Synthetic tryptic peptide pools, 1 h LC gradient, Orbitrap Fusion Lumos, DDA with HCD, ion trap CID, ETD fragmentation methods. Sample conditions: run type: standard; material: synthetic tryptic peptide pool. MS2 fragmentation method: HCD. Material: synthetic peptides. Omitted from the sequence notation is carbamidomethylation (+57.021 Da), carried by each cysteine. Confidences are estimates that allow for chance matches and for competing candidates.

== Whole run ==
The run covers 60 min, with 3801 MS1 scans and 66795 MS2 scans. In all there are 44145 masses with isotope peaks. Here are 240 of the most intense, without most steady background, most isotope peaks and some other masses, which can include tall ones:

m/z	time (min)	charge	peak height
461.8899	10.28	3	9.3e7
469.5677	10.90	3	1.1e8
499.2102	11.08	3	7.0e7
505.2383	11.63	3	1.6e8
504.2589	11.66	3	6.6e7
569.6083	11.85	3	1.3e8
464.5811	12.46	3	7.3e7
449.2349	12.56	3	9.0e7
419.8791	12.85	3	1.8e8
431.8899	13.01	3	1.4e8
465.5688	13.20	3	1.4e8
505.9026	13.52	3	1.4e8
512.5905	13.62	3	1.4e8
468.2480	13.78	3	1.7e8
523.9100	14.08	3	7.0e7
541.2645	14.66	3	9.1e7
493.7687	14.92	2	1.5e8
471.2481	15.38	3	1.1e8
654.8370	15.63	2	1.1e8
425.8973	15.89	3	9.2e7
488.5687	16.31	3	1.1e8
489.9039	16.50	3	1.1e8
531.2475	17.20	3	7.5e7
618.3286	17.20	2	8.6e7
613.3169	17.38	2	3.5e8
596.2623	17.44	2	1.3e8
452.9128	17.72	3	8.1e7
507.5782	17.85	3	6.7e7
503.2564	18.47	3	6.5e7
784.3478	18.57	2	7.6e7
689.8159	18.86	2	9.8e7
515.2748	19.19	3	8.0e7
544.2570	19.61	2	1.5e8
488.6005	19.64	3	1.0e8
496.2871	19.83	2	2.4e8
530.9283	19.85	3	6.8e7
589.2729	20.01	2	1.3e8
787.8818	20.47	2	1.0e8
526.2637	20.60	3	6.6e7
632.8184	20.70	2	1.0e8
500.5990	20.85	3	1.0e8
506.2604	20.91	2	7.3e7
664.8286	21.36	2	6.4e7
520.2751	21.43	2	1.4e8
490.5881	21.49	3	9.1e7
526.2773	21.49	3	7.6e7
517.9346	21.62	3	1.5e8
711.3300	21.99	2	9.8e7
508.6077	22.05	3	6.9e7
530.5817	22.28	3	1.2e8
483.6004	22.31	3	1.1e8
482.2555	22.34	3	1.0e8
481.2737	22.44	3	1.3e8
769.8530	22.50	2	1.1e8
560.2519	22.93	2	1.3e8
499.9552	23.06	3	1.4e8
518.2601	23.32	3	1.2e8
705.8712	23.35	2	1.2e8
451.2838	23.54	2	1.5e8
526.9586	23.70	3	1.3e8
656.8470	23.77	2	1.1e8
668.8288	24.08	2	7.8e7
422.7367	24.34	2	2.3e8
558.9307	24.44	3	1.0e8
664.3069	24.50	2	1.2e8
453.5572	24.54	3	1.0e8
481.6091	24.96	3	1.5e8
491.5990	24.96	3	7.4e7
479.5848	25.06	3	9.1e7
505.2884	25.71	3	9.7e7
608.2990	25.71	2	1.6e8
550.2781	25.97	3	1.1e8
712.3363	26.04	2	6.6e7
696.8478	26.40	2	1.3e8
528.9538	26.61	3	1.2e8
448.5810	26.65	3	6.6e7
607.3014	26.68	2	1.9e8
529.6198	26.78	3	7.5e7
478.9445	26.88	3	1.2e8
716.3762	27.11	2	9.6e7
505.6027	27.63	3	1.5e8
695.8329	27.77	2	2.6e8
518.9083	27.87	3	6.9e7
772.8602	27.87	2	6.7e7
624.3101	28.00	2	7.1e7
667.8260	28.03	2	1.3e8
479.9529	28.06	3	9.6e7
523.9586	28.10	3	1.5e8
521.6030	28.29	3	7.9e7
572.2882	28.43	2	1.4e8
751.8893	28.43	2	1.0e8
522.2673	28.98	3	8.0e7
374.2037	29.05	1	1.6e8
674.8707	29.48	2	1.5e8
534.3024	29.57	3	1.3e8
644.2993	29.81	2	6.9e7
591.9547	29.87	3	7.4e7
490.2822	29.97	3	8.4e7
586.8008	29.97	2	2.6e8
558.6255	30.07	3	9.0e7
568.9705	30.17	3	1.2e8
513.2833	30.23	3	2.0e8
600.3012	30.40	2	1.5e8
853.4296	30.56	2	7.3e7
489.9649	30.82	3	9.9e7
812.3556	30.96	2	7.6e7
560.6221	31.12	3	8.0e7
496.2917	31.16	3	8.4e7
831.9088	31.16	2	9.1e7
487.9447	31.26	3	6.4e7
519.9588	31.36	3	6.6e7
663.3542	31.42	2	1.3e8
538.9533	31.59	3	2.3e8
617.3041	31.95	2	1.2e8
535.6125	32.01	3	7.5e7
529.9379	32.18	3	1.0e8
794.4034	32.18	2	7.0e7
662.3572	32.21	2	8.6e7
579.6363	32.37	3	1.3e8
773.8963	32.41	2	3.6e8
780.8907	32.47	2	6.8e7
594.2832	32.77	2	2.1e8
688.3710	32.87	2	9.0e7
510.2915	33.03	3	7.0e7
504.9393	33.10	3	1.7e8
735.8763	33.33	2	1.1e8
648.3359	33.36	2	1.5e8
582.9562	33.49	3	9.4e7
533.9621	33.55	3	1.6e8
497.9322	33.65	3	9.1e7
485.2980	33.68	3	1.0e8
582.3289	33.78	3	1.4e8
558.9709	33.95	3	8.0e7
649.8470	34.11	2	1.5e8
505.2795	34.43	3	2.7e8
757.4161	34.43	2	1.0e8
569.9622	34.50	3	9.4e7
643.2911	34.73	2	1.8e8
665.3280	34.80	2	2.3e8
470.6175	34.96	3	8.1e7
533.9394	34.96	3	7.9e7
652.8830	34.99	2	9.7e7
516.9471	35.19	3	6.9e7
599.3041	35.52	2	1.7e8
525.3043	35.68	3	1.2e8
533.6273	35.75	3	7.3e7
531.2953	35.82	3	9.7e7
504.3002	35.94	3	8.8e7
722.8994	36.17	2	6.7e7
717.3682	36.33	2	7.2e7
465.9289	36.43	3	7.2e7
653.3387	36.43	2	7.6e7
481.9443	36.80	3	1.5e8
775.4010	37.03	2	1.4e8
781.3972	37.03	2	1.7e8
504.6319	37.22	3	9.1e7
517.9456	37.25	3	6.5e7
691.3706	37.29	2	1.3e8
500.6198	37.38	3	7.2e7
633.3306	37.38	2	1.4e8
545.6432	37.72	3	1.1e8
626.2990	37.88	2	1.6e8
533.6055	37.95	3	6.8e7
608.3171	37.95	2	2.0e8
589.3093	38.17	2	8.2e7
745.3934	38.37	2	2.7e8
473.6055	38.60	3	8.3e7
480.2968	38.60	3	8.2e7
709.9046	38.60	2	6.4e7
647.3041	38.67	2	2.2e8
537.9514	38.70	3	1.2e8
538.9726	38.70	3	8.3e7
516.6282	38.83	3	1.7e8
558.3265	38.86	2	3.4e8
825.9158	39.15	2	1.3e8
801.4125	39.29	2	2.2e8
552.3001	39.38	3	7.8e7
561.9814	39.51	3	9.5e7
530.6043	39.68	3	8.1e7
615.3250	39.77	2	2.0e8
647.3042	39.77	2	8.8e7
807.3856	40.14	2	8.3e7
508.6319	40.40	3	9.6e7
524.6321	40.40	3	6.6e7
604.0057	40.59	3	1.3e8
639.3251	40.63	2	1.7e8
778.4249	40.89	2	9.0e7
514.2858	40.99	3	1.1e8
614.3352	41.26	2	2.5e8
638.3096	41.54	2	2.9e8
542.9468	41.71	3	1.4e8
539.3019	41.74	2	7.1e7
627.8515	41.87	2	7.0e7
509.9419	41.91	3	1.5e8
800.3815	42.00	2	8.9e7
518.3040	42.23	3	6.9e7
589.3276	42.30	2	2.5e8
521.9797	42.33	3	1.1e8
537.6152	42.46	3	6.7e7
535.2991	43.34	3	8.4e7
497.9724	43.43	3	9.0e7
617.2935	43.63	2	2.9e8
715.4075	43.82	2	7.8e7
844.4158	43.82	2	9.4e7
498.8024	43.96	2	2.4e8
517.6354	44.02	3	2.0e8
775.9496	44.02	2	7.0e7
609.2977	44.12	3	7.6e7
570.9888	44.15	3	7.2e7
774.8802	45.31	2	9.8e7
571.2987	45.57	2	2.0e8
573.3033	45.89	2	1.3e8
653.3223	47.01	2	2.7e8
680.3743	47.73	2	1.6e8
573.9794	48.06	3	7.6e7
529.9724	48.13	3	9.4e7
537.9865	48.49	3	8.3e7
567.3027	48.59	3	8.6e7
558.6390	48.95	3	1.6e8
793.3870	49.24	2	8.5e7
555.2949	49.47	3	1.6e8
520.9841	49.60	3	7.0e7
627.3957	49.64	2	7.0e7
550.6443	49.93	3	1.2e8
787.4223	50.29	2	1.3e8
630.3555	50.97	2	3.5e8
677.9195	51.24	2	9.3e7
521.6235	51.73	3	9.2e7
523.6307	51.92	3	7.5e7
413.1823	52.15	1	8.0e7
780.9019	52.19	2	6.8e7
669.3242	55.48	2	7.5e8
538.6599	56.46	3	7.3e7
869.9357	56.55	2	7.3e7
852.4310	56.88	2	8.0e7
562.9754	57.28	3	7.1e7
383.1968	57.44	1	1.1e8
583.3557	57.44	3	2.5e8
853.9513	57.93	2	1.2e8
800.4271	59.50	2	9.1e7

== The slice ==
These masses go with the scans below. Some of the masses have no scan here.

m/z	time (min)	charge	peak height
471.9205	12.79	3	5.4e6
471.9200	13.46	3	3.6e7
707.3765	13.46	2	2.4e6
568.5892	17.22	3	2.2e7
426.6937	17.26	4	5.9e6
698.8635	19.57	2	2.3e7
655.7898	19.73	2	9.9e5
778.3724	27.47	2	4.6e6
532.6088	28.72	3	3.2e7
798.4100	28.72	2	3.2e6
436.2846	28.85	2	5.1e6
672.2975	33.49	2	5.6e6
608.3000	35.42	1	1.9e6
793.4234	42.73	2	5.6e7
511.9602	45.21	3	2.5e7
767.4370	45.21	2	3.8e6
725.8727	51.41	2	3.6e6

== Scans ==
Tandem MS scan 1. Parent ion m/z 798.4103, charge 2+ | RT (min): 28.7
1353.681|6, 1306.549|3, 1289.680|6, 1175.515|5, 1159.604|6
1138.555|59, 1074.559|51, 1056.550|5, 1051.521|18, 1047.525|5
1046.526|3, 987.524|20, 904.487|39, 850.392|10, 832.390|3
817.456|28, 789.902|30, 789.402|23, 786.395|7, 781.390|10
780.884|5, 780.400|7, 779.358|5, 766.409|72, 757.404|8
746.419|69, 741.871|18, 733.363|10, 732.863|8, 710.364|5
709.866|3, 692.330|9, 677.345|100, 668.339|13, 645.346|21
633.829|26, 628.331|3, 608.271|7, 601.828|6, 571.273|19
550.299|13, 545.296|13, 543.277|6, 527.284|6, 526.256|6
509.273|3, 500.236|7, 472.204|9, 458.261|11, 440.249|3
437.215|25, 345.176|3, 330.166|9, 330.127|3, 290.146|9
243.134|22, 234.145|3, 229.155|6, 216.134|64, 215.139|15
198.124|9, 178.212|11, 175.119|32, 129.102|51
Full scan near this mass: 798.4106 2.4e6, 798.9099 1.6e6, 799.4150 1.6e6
Marked peaks: [(175.12, "y1"), (198.12, "int SK-18"), (215.14, "a2"), (216.13, "int SK"), (243.13, "b2"), (290.15, "y2"), (330.17, "b3"), (345.18, "int ESK"), (437.22, "y3"), (440.25, "b4-18"), (458.26, "b4"), (527.28, "b5-18"), (545.30, "b5"), (550.30, "y4"), (601.83, "y11-64^2"), (628.33, "b6-64"), (633.83, "y11^2"), (645.35, "y12-64^2"), (668.34, "y12-18^2"), (677.35, "y12^2"), (692.33, "b6"), (709.87, "y13-64^2"), (710.36, "y13-64^2 13C"), (732.86, "y13-18^2"), (733.36, "y13-18^2 13C"), (741.87, "y13^2"), (746.42, "y6"), (766.41, "precursor-64^2"), (779.36, "b7"), (786.40, "b8-64"), (789.40, "precursor-18^2"), (789.90, "precursor-17^2"), (817.46, "y7"), (832.39, "b8-18"), (850.39, "b8"), (904.49, "y8"), (987.52, "y9-64"), (1046.53, "b10"), (1051.52, "y9"), (1074.56, "y10-64"), (1138.56, "y10"), (1159.60, "b11"), (1289.68, "y12-64"), (1353.68, "y12")]
Candidate peptides:
  IESKSM(ox)SAPVIFDR: very high, 99%

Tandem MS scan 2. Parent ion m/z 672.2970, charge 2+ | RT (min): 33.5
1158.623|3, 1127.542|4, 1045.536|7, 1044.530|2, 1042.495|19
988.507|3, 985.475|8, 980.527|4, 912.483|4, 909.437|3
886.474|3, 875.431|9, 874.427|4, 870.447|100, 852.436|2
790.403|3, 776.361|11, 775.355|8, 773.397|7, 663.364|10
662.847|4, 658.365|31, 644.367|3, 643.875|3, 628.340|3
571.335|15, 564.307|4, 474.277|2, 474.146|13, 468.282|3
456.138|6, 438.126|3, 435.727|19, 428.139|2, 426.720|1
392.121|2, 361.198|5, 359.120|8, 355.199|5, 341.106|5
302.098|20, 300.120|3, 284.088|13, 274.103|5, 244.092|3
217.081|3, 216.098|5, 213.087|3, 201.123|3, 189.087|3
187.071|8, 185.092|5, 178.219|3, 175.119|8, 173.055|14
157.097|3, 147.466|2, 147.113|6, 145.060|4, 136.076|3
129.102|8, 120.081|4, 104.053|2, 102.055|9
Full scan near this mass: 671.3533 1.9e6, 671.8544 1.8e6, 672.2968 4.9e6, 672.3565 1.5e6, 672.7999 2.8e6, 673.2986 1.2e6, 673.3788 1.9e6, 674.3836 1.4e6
Marked peaks: [(102.06, "imm(E)"), (145.06, "a2"), (157.10, "int SP-28"), (173.06, "b2"), (175.12, "y1"), (185.09, "int SP"), (187.07, "int GE"), (213.09, "int DP"), (244.09, "int GEG"), (274.10, "a3"), (284.09, "b3-18"), (300.12, "int PDS"), (302.10, "b3"), (341.11, "b4-18"), (359.12, "b4"), (361.20, "y2"), (426.72, "y7-18^2"), (435.73, "y7^2"), (456.14, "b5-18"), (474.15, "b5"), (474.28, "y3"), (571.34, "y4"), (658.37, "y5"), (773.40, "y6"), (852.44, "y7-18"), (870.45, "y7"), (985.48, "y8"), (1042.50, "y9")]
Candidate peptides:
  DGEGDPDSPLWR: very high, 99%

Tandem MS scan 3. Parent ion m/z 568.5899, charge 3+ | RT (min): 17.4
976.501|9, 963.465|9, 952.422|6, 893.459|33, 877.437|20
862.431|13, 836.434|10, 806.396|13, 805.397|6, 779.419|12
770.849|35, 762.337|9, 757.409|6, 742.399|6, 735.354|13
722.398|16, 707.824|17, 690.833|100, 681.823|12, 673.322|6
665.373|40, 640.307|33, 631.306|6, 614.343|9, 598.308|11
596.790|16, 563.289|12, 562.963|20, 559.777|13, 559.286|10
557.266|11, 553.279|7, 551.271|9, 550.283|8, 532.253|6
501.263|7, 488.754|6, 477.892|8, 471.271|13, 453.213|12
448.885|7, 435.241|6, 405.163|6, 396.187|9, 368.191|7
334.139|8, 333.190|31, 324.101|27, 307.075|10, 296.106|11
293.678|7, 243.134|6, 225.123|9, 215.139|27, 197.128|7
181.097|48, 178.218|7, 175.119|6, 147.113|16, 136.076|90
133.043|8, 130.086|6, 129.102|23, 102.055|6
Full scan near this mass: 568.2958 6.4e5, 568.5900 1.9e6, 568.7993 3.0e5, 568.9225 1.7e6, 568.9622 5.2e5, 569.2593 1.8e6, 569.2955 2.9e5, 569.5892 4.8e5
Marked peaks: [(102.06, "imm(E)"), (129.10, "y1-18"), (130.09, "y1-17"), (133.04, "imm(C(cam))"), (136.08, "imm(Y)"), (147.11, "y1"), (296.11, "a2"), (324.10, "b2"), (368.19, "y5^2"), (405.16, "int TSSE"), (435.24, "y3"), (488.75, "y8^2"), (553.28, "y9^2"), (596.79, "y10^2"), (598.31, "y4"), (631.31, "y11-18^2"), (640.31, "y11^2"), (681.82, "y12-18^2"), (690.83, "y12^2"), (735.35, "y5"), (762.34, "y13-17^2"), (770.85, "y13^2"), (806.40, "y6"), (877.44, "y7"), (976.50, "y8")]
Candidate peptides:
  YCTSSEVAAHYCKK: very high, 99%

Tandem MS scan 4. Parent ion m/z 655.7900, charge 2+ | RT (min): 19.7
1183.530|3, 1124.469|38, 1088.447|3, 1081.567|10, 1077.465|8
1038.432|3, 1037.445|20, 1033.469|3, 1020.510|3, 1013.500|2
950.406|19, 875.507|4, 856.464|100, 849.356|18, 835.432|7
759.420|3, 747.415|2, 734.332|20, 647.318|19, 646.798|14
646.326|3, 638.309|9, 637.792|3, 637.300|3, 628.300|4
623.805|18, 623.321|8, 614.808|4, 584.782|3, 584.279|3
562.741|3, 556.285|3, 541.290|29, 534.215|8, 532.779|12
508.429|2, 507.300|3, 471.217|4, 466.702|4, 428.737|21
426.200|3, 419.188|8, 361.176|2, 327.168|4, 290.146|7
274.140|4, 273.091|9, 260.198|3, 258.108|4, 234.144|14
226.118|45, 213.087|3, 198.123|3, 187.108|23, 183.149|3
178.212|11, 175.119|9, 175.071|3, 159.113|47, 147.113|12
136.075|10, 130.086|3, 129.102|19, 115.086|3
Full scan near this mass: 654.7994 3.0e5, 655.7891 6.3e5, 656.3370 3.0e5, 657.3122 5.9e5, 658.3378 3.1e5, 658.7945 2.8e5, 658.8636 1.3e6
Marked peaks: [(159.11, "a2"), (175.12, "y1"), (187.11, "b2"), (274.14, "b3"), (290.15, "y2"), (361.18, "b4"), (419.19, "y3"), (466.70, "y8-18^2"), (534.22, "y4"), (562.74, "y10^2"), (734.33, "y6"), (849.36, "y7"), (950.41, "y8"), (1037.45, "y9"), (1038.43, "y9 13C"), (1124.47, "y10")]
Candidate peptides:
  SVSSTDSLDEDR: very high, 99%

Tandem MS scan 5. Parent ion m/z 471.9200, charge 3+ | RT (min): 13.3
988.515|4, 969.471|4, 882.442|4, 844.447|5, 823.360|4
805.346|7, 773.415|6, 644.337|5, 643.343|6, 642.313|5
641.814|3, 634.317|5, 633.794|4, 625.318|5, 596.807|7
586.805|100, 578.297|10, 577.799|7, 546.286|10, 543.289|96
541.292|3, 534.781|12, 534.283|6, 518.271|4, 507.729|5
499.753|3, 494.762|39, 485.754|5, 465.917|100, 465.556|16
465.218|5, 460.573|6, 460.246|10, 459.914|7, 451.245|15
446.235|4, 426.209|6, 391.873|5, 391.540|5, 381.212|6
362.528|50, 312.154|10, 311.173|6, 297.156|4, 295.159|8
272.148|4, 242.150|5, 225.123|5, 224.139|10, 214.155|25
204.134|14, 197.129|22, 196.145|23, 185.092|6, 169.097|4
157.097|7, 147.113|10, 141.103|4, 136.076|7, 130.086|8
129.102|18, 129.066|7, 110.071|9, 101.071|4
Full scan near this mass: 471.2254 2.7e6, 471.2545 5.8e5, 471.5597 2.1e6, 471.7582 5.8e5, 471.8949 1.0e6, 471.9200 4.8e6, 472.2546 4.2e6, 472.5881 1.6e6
Marked peaks: [(101.07, "a1"), (129.10, "y1-18"), (130.09, "y1-17"), (147.11, "y1"), (157.10, "int SP-28"), (185.09, "int SP"), (204.13, "y2"), (214.16, "a2"), (224.14, "b2-18"), (225.12, "b2-17"), (242.15, "b2"), (272.15, "y6^2"), (311.17, "b3-18"), (312.15, "b3-17"), (362.53, "y11^3"), (391.54, "y12^3"), (391.87, "y12^3 13C"), (446.24, "y5"), (451.25, "y9^2"), (465.92, "precursor-18^3"), (485.75, "y10-18^2"), (494.76, "y10^2"), (534.28, "y11-18^2"), (534.78, "y11-17^2"), (543.29, "y6"), (577.80, "y12-18^2"), (578.30, "y12-17^2"), (586.81, "y12^2"), (596.81, "b12-18^2"), (625.32, "b13-18^2"), (634.32, "b13^2"), (643.34, "y13^2"), (644.34, "y7"), (988.52, "y10")]
Candidate peptides:
  QISPSTRTPGGQGK: very high, 99%

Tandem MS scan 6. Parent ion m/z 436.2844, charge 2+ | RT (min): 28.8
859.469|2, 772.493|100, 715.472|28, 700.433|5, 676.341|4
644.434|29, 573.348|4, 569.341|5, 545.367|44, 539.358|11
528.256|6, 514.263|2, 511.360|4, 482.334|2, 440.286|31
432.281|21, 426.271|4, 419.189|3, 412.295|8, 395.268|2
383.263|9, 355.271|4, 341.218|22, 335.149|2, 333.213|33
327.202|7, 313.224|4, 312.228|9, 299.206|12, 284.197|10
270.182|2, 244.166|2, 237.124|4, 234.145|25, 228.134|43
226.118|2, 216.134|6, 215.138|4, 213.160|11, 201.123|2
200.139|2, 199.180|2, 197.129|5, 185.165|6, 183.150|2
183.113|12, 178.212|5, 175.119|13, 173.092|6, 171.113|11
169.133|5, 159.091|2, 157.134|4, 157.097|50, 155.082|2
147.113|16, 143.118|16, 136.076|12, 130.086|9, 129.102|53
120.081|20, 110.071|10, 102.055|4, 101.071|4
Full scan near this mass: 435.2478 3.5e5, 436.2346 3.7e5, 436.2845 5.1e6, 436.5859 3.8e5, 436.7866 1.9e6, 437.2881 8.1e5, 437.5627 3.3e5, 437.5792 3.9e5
Marked peaks: [(129.10, "a2"), (130.09, "y1-17"), (143.12, "int AV-28"), (147.11, "y1"), (157.10, "b2"), (171.11, "int AV"), (185.17, "int VL-28"), (200.14, "a3"), (213.16, "int VL"), (216.13, "y2-18"), (228.13, "b3"), (234.15, "y2"), (284.20, "int AVL"), (299.21, "a4"), (312.23, "int VLV"), (327.20, "b4"), (333.21, "y3"), (341.22, "int GAVL"), (383.26, "int AVLV"), (412.30, "a5"), (432.28, "y4"), (440.29, "b5"), (511.36, "a6"), (539.36, "b6"), (545.37, "y5"), (644.43, "y6"), (715.47, "y7"), (772.49, "y8")]
Candidate peptides:
  VGAVLVVSK: very high, 99%

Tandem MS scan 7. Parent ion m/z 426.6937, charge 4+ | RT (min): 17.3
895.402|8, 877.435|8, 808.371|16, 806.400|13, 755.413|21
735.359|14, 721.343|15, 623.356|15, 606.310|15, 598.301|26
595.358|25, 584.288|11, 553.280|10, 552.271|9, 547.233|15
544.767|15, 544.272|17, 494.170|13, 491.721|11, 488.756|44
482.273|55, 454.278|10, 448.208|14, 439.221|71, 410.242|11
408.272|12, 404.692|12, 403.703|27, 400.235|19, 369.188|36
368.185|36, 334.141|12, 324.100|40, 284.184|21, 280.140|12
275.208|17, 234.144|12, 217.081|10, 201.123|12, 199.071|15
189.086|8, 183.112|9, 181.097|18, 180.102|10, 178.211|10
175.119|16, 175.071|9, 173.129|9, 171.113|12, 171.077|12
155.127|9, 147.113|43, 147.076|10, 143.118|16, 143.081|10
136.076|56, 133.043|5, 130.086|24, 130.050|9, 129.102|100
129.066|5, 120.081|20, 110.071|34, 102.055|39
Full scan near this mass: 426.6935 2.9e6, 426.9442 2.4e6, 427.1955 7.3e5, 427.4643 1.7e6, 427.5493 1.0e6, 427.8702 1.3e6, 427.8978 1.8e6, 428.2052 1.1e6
Same neutral mass as scan 3, at another charge and at about the same time. The peaks in common include scan 3's y1, y4, y5, y5^2, y6, y7, y8^2 and y9^2.
Marked peaks: [(102.06, "imm(E)"), (110.07, "imm(H)"), (129.10, "y1-18"), (130.09, "y1-17"), (133.04, "imm(C(cam))"), (136.08, "imm(Y)"), (143.08, "int AA"), (143.12, "int VA-28"), (147.08, "int SS-28"), (147.11, "y1"), (171.08, "int TS-18"), (171.11, "int VA"), (175.07, "int SS"), (189.09, "int TS"), (199.07, "int SE-18"), (217.08, "int SE"), (275.21, "y2"), (280.14, "int AAH"), (324.10, "b2"), (368.19, "y5^2"), (369.19, "y9^3"), (403.70, "y6^2"), (439.22, "y7^2"), (488.76, "y8^2"), (494.17, "b4-18"), (544.27, "y9-18^2"), (544.77, "y9-17^2"), (553.28, "y9^2"), (598.30, "y4"), (735.36, "y5"), (806.40, "y6"), (877.44, "y7")]
Candidate peptides:
  YCTSSEVAAHYCKK: very high, 99%

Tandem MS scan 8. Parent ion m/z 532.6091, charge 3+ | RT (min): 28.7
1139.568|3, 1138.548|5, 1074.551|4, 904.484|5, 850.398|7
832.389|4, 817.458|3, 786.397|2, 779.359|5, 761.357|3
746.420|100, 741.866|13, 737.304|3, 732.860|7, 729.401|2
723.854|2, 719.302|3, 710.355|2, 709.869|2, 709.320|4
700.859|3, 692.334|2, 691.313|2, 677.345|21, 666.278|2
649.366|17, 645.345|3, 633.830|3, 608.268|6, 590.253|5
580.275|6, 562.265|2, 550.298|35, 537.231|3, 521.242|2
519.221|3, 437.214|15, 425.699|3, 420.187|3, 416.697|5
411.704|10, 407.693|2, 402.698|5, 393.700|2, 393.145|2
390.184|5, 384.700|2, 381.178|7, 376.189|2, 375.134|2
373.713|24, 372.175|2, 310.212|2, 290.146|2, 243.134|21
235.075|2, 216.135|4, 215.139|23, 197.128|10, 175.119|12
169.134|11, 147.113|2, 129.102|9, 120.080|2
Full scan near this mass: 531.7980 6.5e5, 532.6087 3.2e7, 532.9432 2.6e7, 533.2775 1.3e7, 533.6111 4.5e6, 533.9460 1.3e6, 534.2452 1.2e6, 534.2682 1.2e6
Same neutral mass as scan 1, at another charge and at about the same time. Recurring here: scan 1's y4, y6, y7, y8, y10, y11^2, y12^2 and y13^2.
Marked peaks: [(120.08, "imm(F)"), (169.13, "int PV-28"), (175.12, "y1"), (197.13, "int PV"), (215.14, "a2"), (216.14, "int SK"), (235.08, "int SM(ox)"), (243.13, "b2"), (290.15, "y2"), (310.21, "int PVI"), (373.71, "y6^2"), (376.19, "int IFD"), (381.18, "b7-18^2"), (390.18, "b7^2"), (393.15, "int SM(ox)SA"), (416.70, "b8-18^2"), (420.19, "y3-17"), (425.70, "b8^2"), (437.21, "y3"), (550.30, "y4"), (633.83, "y11^2"), (645.35, "y12-64^2"), (649.37, "y5"), (677.35, "y12^2"), (692.33, "b6"), (709.87, "y13-64^2"), (732.86, "y13-18^2"), (741.87, "y13^2"), (746.42, "y6"), (779.36, "b7"), (786.40, "b8-64"), (817.46, "y7"), (832.39, "b8-18"), (850.40, "b8"), (904.48, "y8"), (1074.55, "y10-64"), (1138.55, "y10"), (1139.57, "y10 13C")]
Candidate peptides:
  IESKSM(ox)SAPVIFDR: very high, 99%

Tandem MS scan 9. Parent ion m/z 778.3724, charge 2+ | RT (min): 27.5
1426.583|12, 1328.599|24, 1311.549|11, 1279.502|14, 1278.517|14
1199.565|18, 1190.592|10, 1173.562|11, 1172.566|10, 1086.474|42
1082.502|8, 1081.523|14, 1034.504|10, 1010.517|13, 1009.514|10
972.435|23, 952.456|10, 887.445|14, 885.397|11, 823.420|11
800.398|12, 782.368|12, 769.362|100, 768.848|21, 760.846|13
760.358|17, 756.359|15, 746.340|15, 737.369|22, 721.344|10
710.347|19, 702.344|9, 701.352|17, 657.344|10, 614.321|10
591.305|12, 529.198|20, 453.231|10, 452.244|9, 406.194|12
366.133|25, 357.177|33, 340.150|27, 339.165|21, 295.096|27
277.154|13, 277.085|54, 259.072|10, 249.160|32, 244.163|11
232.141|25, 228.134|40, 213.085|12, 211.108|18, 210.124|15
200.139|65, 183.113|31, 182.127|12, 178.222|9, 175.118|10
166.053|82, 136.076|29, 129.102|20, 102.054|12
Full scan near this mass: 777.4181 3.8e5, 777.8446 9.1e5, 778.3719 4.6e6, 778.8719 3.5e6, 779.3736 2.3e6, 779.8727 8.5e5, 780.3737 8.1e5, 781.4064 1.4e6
Marked peaks: [(102.05, "imm(E)"), (136.08, "imm(Y)"), (166.05, "y1"), (200.14, "a2"), (210.12, "b2-18"), (211.11, "b2-17"), (228.13, "b2"), (277.09, "y2-18"), (295.10, "y2"), (339.17, "b3-18"), (340.15, "b3-17"), (357.18, "b3"), (366.13, "y3"), (452.24, "b4-18"), (453.23, "b4-17"), (529.20, "y4"), (756.36, "y6"), (769.36, "precursor-18^2"), (782.37, "b7-18"), (885.40, "y7"), (972.44, "y8"), (1010.52, "b9-17"), (1086.47, "y9"), (1190.59, "b10"), (1199.57, "y10"), (1328.60, "y11")]
Candidate peptides:
  QVELNSEKVYAEM(ox): very high, 99%

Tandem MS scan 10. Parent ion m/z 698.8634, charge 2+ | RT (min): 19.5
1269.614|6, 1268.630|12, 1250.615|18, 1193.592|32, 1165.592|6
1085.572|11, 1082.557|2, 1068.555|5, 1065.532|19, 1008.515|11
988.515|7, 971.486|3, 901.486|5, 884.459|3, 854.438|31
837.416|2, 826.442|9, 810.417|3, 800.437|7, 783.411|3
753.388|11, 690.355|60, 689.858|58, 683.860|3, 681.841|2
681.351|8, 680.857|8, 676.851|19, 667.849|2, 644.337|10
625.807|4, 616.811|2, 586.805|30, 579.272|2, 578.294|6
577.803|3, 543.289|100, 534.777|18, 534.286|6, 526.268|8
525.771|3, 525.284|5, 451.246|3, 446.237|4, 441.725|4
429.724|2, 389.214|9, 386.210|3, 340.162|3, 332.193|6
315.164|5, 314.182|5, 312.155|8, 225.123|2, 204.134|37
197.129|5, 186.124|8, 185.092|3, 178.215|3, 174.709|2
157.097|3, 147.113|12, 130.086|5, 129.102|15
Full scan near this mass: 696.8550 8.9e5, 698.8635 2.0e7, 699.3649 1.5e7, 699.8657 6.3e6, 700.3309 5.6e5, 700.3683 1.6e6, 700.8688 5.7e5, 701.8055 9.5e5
Against scan 5, this peptide measures about 17.03 Da lighter. The peaks in common include that scan's y1, y2, y5, y6, y7, y9^2, y10 and y12^2. Shifted by that mass, divided by the ion's charge: that scan's b2 to 225.12, b13^2 to 625.81.
Marked peaks: [(129.10, "y1-18"), (130.09, "y1-17"), (147.11, "y1"), (157.10, "int SP-28"), (185.09, "int SP"), (186.12, "y2-18"), (197.13, "a2"), (204.13, "y2"), (225.12, "b2"), (312.16, "b3"), (314.18, "y3-18"), (315.16, "y3-17"), (332.19, "y3"), (340.16, "int PGGQ"), (389.21, "y4"), (446.24, "y5"), (451.25, "y9^2"), (526.27, "y6-17"), (534.29, "y11-18^2"), (534.78, "y11-17^2"), (543.29, "y6"), (577.80, "y12-18^2"), (578.29, "y12-17^2"), (579.27, "b6-18"), (586.81, "y12^2"), (616.81, "b13-18^2"), (625.81, "b13^2"), (644.34, "y7"), (689.86, "precursor-18^2"), (690.36, "precursor-17^2"), (753.39, "b7"), (783.41, "y8-17"), (800.44, "y8"), (826.44, "a8"), (837.42, "b8-17"), (854.44, "b8"), (884.46, "y9-17"), (901.49, "y9"), (971.49, "y10-17"), (988.52, "y10"), (1008.52, "b10"), (1065.53, "b11"), (1085.57, "y11"), (1165.59, "a12"), (1193.59, "b12"), (1250.62, "b13")]
Candidate peptides:
  (pyro)-QISPSTRTPGGQGK: very high, 99%

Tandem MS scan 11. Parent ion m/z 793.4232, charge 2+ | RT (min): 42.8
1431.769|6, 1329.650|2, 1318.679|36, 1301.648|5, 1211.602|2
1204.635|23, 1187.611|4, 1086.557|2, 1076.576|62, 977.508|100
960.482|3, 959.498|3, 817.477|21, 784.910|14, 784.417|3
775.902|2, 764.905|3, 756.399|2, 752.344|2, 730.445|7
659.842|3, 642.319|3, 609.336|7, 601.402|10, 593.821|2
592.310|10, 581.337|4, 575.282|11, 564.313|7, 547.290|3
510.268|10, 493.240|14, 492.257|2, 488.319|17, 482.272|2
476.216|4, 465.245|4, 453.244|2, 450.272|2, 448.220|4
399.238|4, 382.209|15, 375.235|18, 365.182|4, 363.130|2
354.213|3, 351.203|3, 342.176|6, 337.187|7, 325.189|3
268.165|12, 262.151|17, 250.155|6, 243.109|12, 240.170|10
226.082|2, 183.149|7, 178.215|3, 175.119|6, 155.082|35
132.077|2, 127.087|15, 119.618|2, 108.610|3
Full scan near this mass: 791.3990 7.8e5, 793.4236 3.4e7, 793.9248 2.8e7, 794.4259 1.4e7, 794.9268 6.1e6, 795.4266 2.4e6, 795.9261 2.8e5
Marked peaks: [(127.09, "a2"), (155.08, "b2"), (175.12, "y1"), (240.17, "a3"), (243.11, "int NQ"), (250.16, "b3-18"), (262.15, "y2"), (268.17, "b3"), (325.19, "int PIN"), (342.18, "int NQV"), (354.21, "a4"), (365.18, "b4-17"), (375.24, "y3"), (382.21, "b4"), (453.24, "int PINQ"), (482.27, "a5"), (488.32, "y4"), (492.26, "b5-18"), (493.24, "b5-17"), (510.27, "b5"), (581.34, "a6"), (592.31, "b6-17"), (593.82, "y10-18^2"), (601.40, "y5"), (609.34, "b6"), (659.84, "y11^2"), (730.45, "y6"), (752.34, "b7-17"), (756.40, "y13-17^2"), (764.91, "y13^2"), (784.42, "precursor-18^2"), (784.91, "precursor-17^2"), (817.48, "y7"), (959.50, "y8-18"), (960.48, "y8-17"), (977.51, "y8"), (1076.58, "y9"), (1187.61, "y10-17"), (1204.64, "y10"), (1211.60, "b11"), (1301.65, "y11-17"), (1318.68, "y11"), (1431.77, "y12")]
Candidate peptides:
  GPINQVCSEILLSR: very high, 99%

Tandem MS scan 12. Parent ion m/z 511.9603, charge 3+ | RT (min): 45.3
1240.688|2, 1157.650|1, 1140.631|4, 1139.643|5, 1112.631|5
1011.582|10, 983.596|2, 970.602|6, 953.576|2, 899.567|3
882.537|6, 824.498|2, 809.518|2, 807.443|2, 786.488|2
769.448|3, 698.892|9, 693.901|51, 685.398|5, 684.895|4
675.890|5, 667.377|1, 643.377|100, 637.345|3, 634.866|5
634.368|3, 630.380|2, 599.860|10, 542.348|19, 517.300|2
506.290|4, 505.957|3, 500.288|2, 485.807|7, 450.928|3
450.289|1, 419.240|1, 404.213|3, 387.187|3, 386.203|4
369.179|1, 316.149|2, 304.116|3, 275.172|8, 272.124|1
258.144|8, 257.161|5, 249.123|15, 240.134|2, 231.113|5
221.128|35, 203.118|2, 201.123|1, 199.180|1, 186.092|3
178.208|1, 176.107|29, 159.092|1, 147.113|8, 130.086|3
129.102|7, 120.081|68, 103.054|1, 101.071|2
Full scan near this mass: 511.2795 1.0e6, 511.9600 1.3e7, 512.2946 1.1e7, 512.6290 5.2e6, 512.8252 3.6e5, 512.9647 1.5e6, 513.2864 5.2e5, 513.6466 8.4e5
Marked peaks: [(101.07, "imm(Q)"), (120.08, "imm(F)"), (129.10, "y1-18"), (130.09, "y1-17"), (147.11, "y1"), (221.13, "a2"), (231.11, "b2-18"), (249.12, "b2"), (257.16, "y2-18"), (258.14, "y2-17"), (275.17, "y2"), (304.12, "int TSD"), (316.15, "int SDI"), (386.20, "y3-18"), (387.19, "y3-17"), (404.21, "y3"), (450.29, "y7^2"), (485.81, "y8^2"), (505.96, "precursor-18^3"), (506.29, "precursor-18^3 13C"), (517.30, "y4"), (542.35, "y9^2"), (599.86, "y10^2"), (630.38, "y5"), (634.37, "y11-18^2"), (634.87, "y11-17^2"), (643.38, "y11^2"), (684.90, "y12-18^2"), (685.40, "y12-18^2 13C"), (693.90, "y12^2"), (786.49, "y6"), (882.54, "y7-17"), (899.57, "y7"), (953.58, "y8-17"), (970.60, "y8")]
Candidate peptides:
  FTSDIALRLLEQK: very high, 99%

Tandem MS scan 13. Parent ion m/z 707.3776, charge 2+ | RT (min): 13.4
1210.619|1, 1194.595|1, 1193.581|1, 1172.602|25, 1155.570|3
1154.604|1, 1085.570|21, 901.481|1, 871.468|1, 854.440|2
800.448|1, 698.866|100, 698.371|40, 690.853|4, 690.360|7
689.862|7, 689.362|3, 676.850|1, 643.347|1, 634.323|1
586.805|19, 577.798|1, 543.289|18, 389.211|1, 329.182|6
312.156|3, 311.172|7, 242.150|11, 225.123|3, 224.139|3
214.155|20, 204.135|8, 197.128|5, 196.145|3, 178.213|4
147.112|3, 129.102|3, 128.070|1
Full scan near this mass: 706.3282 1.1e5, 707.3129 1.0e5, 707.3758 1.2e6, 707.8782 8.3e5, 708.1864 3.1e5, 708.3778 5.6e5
Same neutral mass as scan 5, at another charge and at about the same time. Shared peaks include that scan's b2, b13^2, y1, y2, y6, y12^2 and y13^2.
Marked peaks: [(129.10, "y1-18"), (147.11, "y1"), (204.14, "y2"), (214.16, "a2"), (224.14, "b2-18"), (225.12, "b2-17"), (242.15, "b2"), (311.17, "b3-18"), (312.16, "b3-17"), (329.18, "b3"), (389.21, "y4"), (543.29, "y6"), (577.80, "y12-18^2"), (586.81, "y12^2"), (634.32, "b13^2"), (643.35, "y13^2"), (698.37, "precursor-18^2"), (698.87, "precursor-17^2"), (854.44, "b8-17"), (871.47, "b8"), (901.48, "y9"), (1085.57, "y11"), (1155.57, "y12-17"), (1172.60, "y12"), (1193.58, "b12-17"), (1194.60, "b12-17 13C"), (1210.62, "b12")]
Candidate peptides:
  QISPSTRTPGGQGK: very high, 99%

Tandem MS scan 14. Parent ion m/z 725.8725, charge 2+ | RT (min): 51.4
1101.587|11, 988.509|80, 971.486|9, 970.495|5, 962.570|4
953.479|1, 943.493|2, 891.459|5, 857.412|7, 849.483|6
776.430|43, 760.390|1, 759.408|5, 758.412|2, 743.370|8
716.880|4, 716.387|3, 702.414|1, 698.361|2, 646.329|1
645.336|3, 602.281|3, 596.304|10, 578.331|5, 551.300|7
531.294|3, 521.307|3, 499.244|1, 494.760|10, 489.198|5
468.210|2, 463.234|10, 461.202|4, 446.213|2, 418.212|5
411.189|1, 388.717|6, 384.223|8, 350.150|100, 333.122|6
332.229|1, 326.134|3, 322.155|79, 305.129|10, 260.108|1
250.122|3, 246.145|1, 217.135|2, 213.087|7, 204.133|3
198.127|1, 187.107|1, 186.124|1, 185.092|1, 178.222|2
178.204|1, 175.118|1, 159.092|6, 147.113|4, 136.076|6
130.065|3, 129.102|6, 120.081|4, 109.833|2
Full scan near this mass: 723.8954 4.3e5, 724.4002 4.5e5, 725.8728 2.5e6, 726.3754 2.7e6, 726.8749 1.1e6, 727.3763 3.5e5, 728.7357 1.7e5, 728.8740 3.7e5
Marked peaks: [(120.08, "imm(F)"), (136.08, "imm(Y)"), (159.09, "imm(W)"), (185.09, "int PD-28"), (186.12, "int GK"), (213.09, "int PD"), (246.15, "y2"), (322.16, "a2"), (350.15, "b2"), (384.22, "int PTGK"), (388.72, "y7^2"), (411.19, "int PDPT"), (463.23, "b3"), (468.21, "int PDPTG"), (494.76, "y9^2"), (521.31, "y4"), (531.29, "int PTGKF"), (551.30, "y10^2"), (578.33, "y5"), (596.30, "int PDPTGK"), (645.34, "int PTGKFN"), (646.33, "int PTGKFN 13C"), (758.41, "y7-18"), (759.41, "y7-17"), (776.43, "y7"), (891.46, "y8"), (970.50, "y9-18"), (971.49, "y9-17"), (988.51, "y9"), (1101.59, "y10")]
Candidate peptides:
  WYIPDPTGKFNL: very high, 99%

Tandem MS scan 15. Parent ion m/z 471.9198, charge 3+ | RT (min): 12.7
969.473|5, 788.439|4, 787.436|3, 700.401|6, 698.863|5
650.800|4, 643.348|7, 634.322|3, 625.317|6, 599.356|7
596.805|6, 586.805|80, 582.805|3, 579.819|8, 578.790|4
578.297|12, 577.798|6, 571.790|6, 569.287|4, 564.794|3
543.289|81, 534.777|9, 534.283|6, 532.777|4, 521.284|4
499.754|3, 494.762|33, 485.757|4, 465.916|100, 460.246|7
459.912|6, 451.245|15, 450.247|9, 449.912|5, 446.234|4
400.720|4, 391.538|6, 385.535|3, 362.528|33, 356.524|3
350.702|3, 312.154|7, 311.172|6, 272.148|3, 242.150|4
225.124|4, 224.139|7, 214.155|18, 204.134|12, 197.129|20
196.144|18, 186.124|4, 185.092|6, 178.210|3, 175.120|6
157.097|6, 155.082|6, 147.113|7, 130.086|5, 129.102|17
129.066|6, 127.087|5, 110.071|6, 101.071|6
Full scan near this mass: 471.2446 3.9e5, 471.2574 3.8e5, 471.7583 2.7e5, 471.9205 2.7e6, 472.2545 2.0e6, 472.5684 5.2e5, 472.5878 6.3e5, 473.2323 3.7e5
The same precursor as scan 5. The peaks in common include scan 5's y6, y6^2, y9^2, y10^2, y11^3, y12^2, y12^3 and y13^2.
Marked peaks: [(101.07, "a1"), (127.09, "int PG-28"), (129.10, "y1-18"), (130.09, "y1-17"), (147.11, "y1"), (155.08, "int PG"), (157.10, "int SP-28"), (185.09, "int SP"), (186.12, "y2-18"), (204.13, "y2"), (214.16, "a2"), (224.14, "b2-18"), (225.12, "b2-17"), (242.15, "b2"), (272.15, "y6^2"), (311.17, "b3-18"), (312.15, "b3-17"), (362.53, "y11^3"), (391.54, "y12^3"), (400.72, "y8^2"), (446.23, "y5"), (451.25, "y9^2"), (465.92, "precursor-18^3"), (485.76, "y10-18^2"), (494.76, "y10^2"), (532.78, "b11-18^2"), (534.28, "y11-18^2"), (534.78, "y11-17^2"), (543.29, "y6"), (577.80, "y12-18^2"), (578.30, "y12-17^2"), (578.79, "y12-17^2 13C"), (586.81, "y12^2"), (596.81, "b12-18^2"), (625.32, "b13-18^2"), (634.32, "b13^2"), (643.35, "y13^2")]
Candidate peptides:
  QISPSTRTPGGQGK: very high, 99%

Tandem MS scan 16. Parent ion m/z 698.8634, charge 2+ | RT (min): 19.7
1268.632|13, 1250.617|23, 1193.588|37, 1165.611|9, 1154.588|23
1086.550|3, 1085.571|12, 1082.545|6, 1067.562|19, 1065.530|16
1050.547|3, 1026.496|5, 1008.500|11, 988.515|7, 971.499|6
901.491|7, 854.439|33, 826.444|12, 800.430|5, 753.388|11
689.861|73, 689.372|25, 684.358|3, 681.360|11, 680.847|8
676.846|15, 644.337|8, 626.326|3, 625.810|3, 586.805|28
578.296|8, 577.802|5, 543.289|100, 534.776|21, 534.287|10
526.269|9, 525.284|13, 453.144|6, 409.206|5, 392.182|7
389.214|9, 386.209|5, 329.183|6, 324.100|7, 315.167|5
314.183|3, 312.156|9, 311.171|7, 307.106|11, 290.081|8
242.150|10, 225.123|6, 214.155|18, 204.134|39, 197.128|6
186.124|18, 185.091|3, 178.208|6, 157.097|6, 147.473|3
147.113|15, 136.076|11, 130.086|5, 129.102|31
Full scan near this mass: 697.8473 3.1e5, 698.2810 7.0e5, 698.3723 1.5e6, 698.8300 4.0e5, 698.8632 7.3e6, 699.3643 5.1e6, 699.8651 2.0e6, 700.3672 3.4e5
The same precursor as scan 10 and at about the same time. Shared peaks include that scan's y4, y6, y7, y8, y9, y10, y11 and y12^2.
Marked peaks: [(129.10, "y1-18"), (130.09, "y1-17"), (147.11, "y1"), (157.10, "int SP-28"), (185.09, "int SP"), (186.12, "y2-18"), (197.13, "a2"), (204.13, "y2"), (225.12, "b2"), (312.16, "b3"), (314.18, "y3-18"), (315.17, "y3-17"), (389.21, "y4"), (392.18, "b4-17"), (409.21, "b4"), (534.29, "y11-18^2"), (534.78, "y11-17^2"), (543.29, "y6"), (577.80, "y12-18^2"), (578.30, "y12-17^2"), (586.81, "y12^2"), (625.81, "b13^2"), (626.33, "y7-18"), (644.34, "y7"), (689.86, "precursor-18^2"), (753.39, "b7"), (800.43, "y8"), (826.44, "a8"), (854.44, "b8"), (901.49, "y9"), (971.50, "y10-17"), (988.52, "y10"), (1008.50, "b10"), (1065.53, "b11"), (1067.56, "y11-18"), (1085.57, "y11"), (1154.59, "y12-18"), (1165.61, "a12"), (1193.59, "b12"), (1250.62, "b13")]
Candidate peptides:
  (pyro)-QISPSTRTPGGQGK: very high, 99%

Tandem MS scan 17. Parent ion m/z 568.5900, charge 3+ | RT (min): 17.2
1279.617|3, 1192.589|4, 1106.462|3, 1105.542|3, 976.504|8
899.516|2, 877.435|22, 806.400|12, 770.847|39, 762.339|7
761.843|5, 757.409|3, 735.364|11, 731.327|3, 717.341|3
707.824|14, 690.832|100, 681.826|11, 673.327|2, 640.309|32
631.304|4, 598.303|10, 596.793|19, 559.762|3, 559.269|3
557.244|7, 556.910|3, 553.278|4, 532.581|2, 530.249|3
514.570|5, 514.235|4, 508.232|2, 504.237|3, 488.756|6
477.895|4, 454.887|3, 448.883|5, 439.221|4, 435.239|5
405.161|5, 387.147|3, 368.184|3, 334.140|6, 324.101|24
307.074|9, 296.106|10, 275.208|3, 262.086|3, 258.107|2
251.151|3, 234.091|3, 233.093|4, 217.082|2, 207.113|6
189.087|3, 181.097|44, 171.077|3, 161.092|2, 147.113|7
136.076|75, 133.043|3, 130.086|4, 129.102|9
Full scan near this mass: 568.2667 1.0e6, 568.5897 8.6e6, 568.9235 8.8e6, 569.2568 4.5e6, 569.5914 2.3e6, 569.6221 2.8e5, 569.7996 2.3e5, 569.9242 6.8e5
Same precursor as scan 3 and at about the same time. The peaks in common include that scan's y7, y8, y8^2, y9^2, y10^2, y11^2, y12^2 and y13^2.
Marked peaks: [(129.10, "y1-18"), (130.09, "y1-17"), (133.04, "imm(C(cam))"), (136.08, "imm(Y)"), (147.11, "y1"), (161.09, "int TS-28"), (171.08, "int TS-18"), (189.09, "int TS"), (217.08, "int SE"), (234.09, "int CT-28"), (262.09, "int CT"), (275.21, "y2"), (296.11, "a2"), (324.10, "b2"), (368.18, "y5^2"), (405.16, "int TSSE"), (435.24, "y3"), (439.22, "y7^2"), (488.76, "y8^2"), (514.24, "y13^3"), (514.57, "y13^3 13C"), (553.28, "y9^2"), (596.79, "y10^2"), (598.30, "y4"), (631.30, "y11-18^2"), (640.31, "y11^2"), (681.83, "y12-18^2"), (690.83, "y12^2"), (735.36, "y5"), (761.84, "y13-18^2"), (762.34, "y13-17^2"), (770.85, "y13^2"), (806.40, "y6"), (877.44, "y7"), (976.50, "y8"), (1105.54, "y9"), (1106.46, "b10"), (1192.59, "y10"), (1279.62, "y11")]
Candidate peptides:
  YCTSSEVAAHYCKK: very high, 99%

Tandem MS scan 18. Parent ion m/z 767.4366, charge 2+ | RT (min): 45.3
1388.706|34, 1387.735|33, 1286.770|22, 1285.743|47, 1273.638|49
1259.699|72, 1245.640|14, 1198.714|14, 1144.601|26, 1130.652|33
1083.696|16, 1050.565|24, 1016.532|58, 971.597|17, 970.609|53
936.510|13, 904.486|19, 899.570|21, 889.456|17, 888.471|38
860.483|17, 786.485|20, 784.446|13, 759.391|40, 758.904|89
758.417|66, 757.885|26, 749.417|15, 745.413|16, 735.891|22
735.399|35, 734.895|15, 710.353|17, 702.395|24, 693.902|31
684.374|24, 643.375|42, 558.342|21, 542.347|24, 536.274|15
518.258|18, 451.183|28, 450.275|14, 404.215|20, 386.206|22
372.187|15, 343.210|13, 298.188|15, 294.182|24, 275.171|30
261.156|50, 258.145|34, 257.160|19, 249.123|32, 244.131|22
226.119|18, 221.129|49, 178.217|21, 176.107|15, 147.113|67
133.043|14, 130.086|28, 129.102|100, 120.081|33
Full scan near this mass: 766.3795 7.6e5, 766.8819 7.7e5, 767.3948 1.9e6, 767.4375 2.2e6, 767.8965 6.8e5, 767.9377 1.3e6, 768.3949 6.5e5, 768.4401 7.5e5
Same neutral mass as scan 12, in a different charge state and at about the same time. The peaks in common include that scan's y2, y3, y6, y7, y8, y9^2, y11^2 and y12^2.
Marked peaks: [(120.08, "imm(F)"), (129.10, "y1-18"), (130.09, "y1-17"), (147.11, "y1"), (221.13, "a2"), (249.12, "b2"), (257.16, "y2-18"), (258.15, "y2-17"), (275.17, "y2"), (386.21, "y3-18"), (404.22, "y3"), (451.18, "b4"), (542.35, "y9^2"), (643.38, "y11^2"), (693.90, "y12^2"), (758.42, "precursor-18^2"), (786.49, "y6"), (899.57, "y7"), (904.49, "b8"), (970.61, "y8"), (971.60, "y8 13C"), (1083.70, "y9"), (1130.65, "b10"), (1198.71, "y10"), (1259.70, "b11"), (1285.74, "y11"), (1387.74, "b12")]
Candidate peptides:
  FTSDIALRLLEQK: very high, 99%

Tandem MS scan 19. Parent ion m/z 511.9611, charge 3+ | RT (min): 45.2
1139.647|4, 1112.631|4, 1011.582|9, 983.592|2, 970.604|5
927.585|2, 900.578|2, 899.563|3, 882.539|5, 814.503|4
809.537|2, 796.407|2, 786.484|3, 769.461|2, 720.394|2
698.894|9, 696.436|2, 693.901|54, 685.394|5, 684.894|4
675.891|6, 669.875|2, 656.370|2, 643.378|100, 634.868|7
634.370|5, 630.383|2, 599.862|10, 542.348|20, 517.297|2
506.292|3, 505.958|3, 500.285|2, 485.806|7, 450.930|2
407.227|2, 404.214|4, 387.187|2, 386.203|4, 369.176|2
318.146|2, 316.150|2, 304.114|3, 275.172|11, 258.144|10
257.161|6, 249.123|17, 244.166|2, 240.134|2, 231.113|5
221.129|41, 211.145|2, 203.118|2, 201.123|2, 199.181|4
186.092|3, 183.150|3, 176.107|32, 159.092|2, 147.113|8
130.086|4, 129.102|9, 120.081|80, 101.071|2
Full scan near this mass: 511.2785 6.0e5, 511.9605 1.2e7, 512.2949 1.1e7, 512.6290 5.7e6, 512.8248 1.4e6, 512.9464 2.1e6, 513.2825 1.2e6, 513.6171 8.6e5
Same precursor as scan 12 and at about the same time. Shared peaks include that scan's y6, y7, y8, y8^2, y9^2, y10^2, y11^2 and y12^2.
Marked peaks: [(101.07, "imm(Q)"), (120.08, "imm(F)"), (129.10, "y1-18"), (130.09, "y1-17"), (147.11, "y1"), (221.13, "a2"), (231.11, "b2-18"), (249.12, "b2"), (257.16, "y2-18"), (258.14, "y2-17"), (275.17, "y2"), (304.11, "int TSD"), (316.15, "int SDI"), (318.15, "b3-18"), (386.20, "y3-18"), (387.19, "y3-17"), (404.21, "y3"), (485.81, "y8^2"), (505.96, "precursor-18^3"), (506.29, "precursor-18^3 13C"), (517.30, "y4"), (542.35, "y9^2"), (599.86, "y10^2"), (630.38, "y5"), (634.37, "y11-18^2"), (634.87, "y11-17^2"), (643.38, "y11^2"), (684.89, "y12-18^2"), (685.39, "y12-18^2 13C"), (693.90, "y12^2"), (769.46, "y6-17"), (786.48, "y6"), (882.54, "y7-17"), (899.56, "y7"), (900.58, "y7 13C"), (970.60, "y8")]
Candidate peptides:
  FTSDIALRLLEQK: very high, 99%

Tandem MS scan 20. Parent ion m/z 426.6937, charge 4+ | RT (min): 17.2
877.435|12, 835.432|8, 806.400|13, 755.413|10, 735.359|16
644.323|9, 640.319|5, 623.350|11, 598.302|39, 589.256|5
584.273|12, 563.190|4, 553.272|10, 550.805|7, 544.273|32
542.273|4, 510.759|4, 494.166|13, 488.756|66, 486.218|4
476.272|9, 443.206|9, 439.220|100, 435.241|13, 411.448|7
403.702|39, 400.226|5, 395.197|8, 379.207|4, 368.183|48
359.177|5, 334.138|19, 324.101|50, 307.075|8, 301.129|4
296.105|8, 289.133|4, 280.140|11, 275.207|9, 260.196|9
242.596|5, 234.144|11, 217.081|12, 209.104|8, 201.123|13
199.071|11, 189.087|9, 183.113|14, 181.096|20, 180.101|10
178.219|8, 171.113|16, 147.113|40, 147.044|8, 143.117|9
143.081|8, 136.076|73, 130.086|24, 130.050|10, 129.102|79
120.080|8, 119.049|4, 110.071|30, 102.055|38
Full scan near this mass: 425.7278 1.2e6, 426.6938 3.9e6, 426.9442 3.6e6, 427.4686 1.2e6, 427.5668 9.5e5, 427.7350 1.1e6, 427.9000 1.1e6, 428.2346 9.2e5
The same precursor as scan 7 and at about the same time. Shared peaks include that scan's y5, y5^2, y6, y6^2, y7, y7^2, y8^2 and y9^2.
Marked peaks: [(102.06, "imm(E)"), (110.07, "imm(H)"), (129.10, "y1-18"), (130.09, "y1-17"), (136.08, "imm(Y)"), (143.08, "int AA"), (143.12, "int VA-28"), (147.11, "y1"), (171.11, "int VA"), (189.09, "int TS"), (199.07, "int SE-18"), (209.10, "int AH"), (217.08, "int SE"), (275.21, "y2"), (280.14, "int AAH"), (289.13, "int CK"), (296.11, "a2"), (301.13, "int HY"), (324.10, "b2"), (368.18, "y5^2"), (379.21, "int VAAH"), (403.70, "y6^2"), (435.24, "y3"), (439.22, "y7^2"), (443.21, "int AAHY"), (488.76, "y8^2"), (494.17, "b4-18"), (544.27, "y9-18^2"), (553.27, "y9^2"), (589.26, "int HYCK"), (598.30, "y4"), (735.36, "y5"), (806.40, "y6"), (877.44, "y7")]
Candidate peptides:
  YCTSSEVAAHYCKK: very high, 99%

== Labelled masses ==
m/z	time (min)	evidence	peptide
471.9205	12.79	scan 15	QISPSTRTPGGQGK
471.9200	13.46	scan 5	QISPSTRTPGGQGK
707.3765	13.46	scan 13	QISPSTRTPGGQGK
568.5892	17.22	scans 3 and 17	YCTSSEVAAHYCKK
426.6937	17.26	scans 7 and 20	YCTSSEVAAHYCKK
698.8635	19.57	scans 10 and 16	(pyro)-QISPSTRTPGGQGK
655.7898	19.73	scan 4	SVSSTDSLDEDR
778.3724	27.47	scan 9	QVELNSEKVYAEM(ox)
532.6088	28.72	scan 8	IESKSM(ox)SAPVIFDR
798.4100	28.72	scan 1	IESKSM(ox)SAPVIFDR
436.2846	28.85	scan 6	VGAVLVVSK
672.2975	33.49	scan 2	DGEGDPDSPLWR
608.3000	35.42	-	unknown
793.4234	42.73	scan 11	GPINQVCSEILLSR
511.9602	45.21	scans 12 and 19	FTSDIALRLLEQK
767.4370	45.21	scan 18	FTSDIALRLLEQK
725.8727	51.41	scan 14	WYIPDPTGKFNL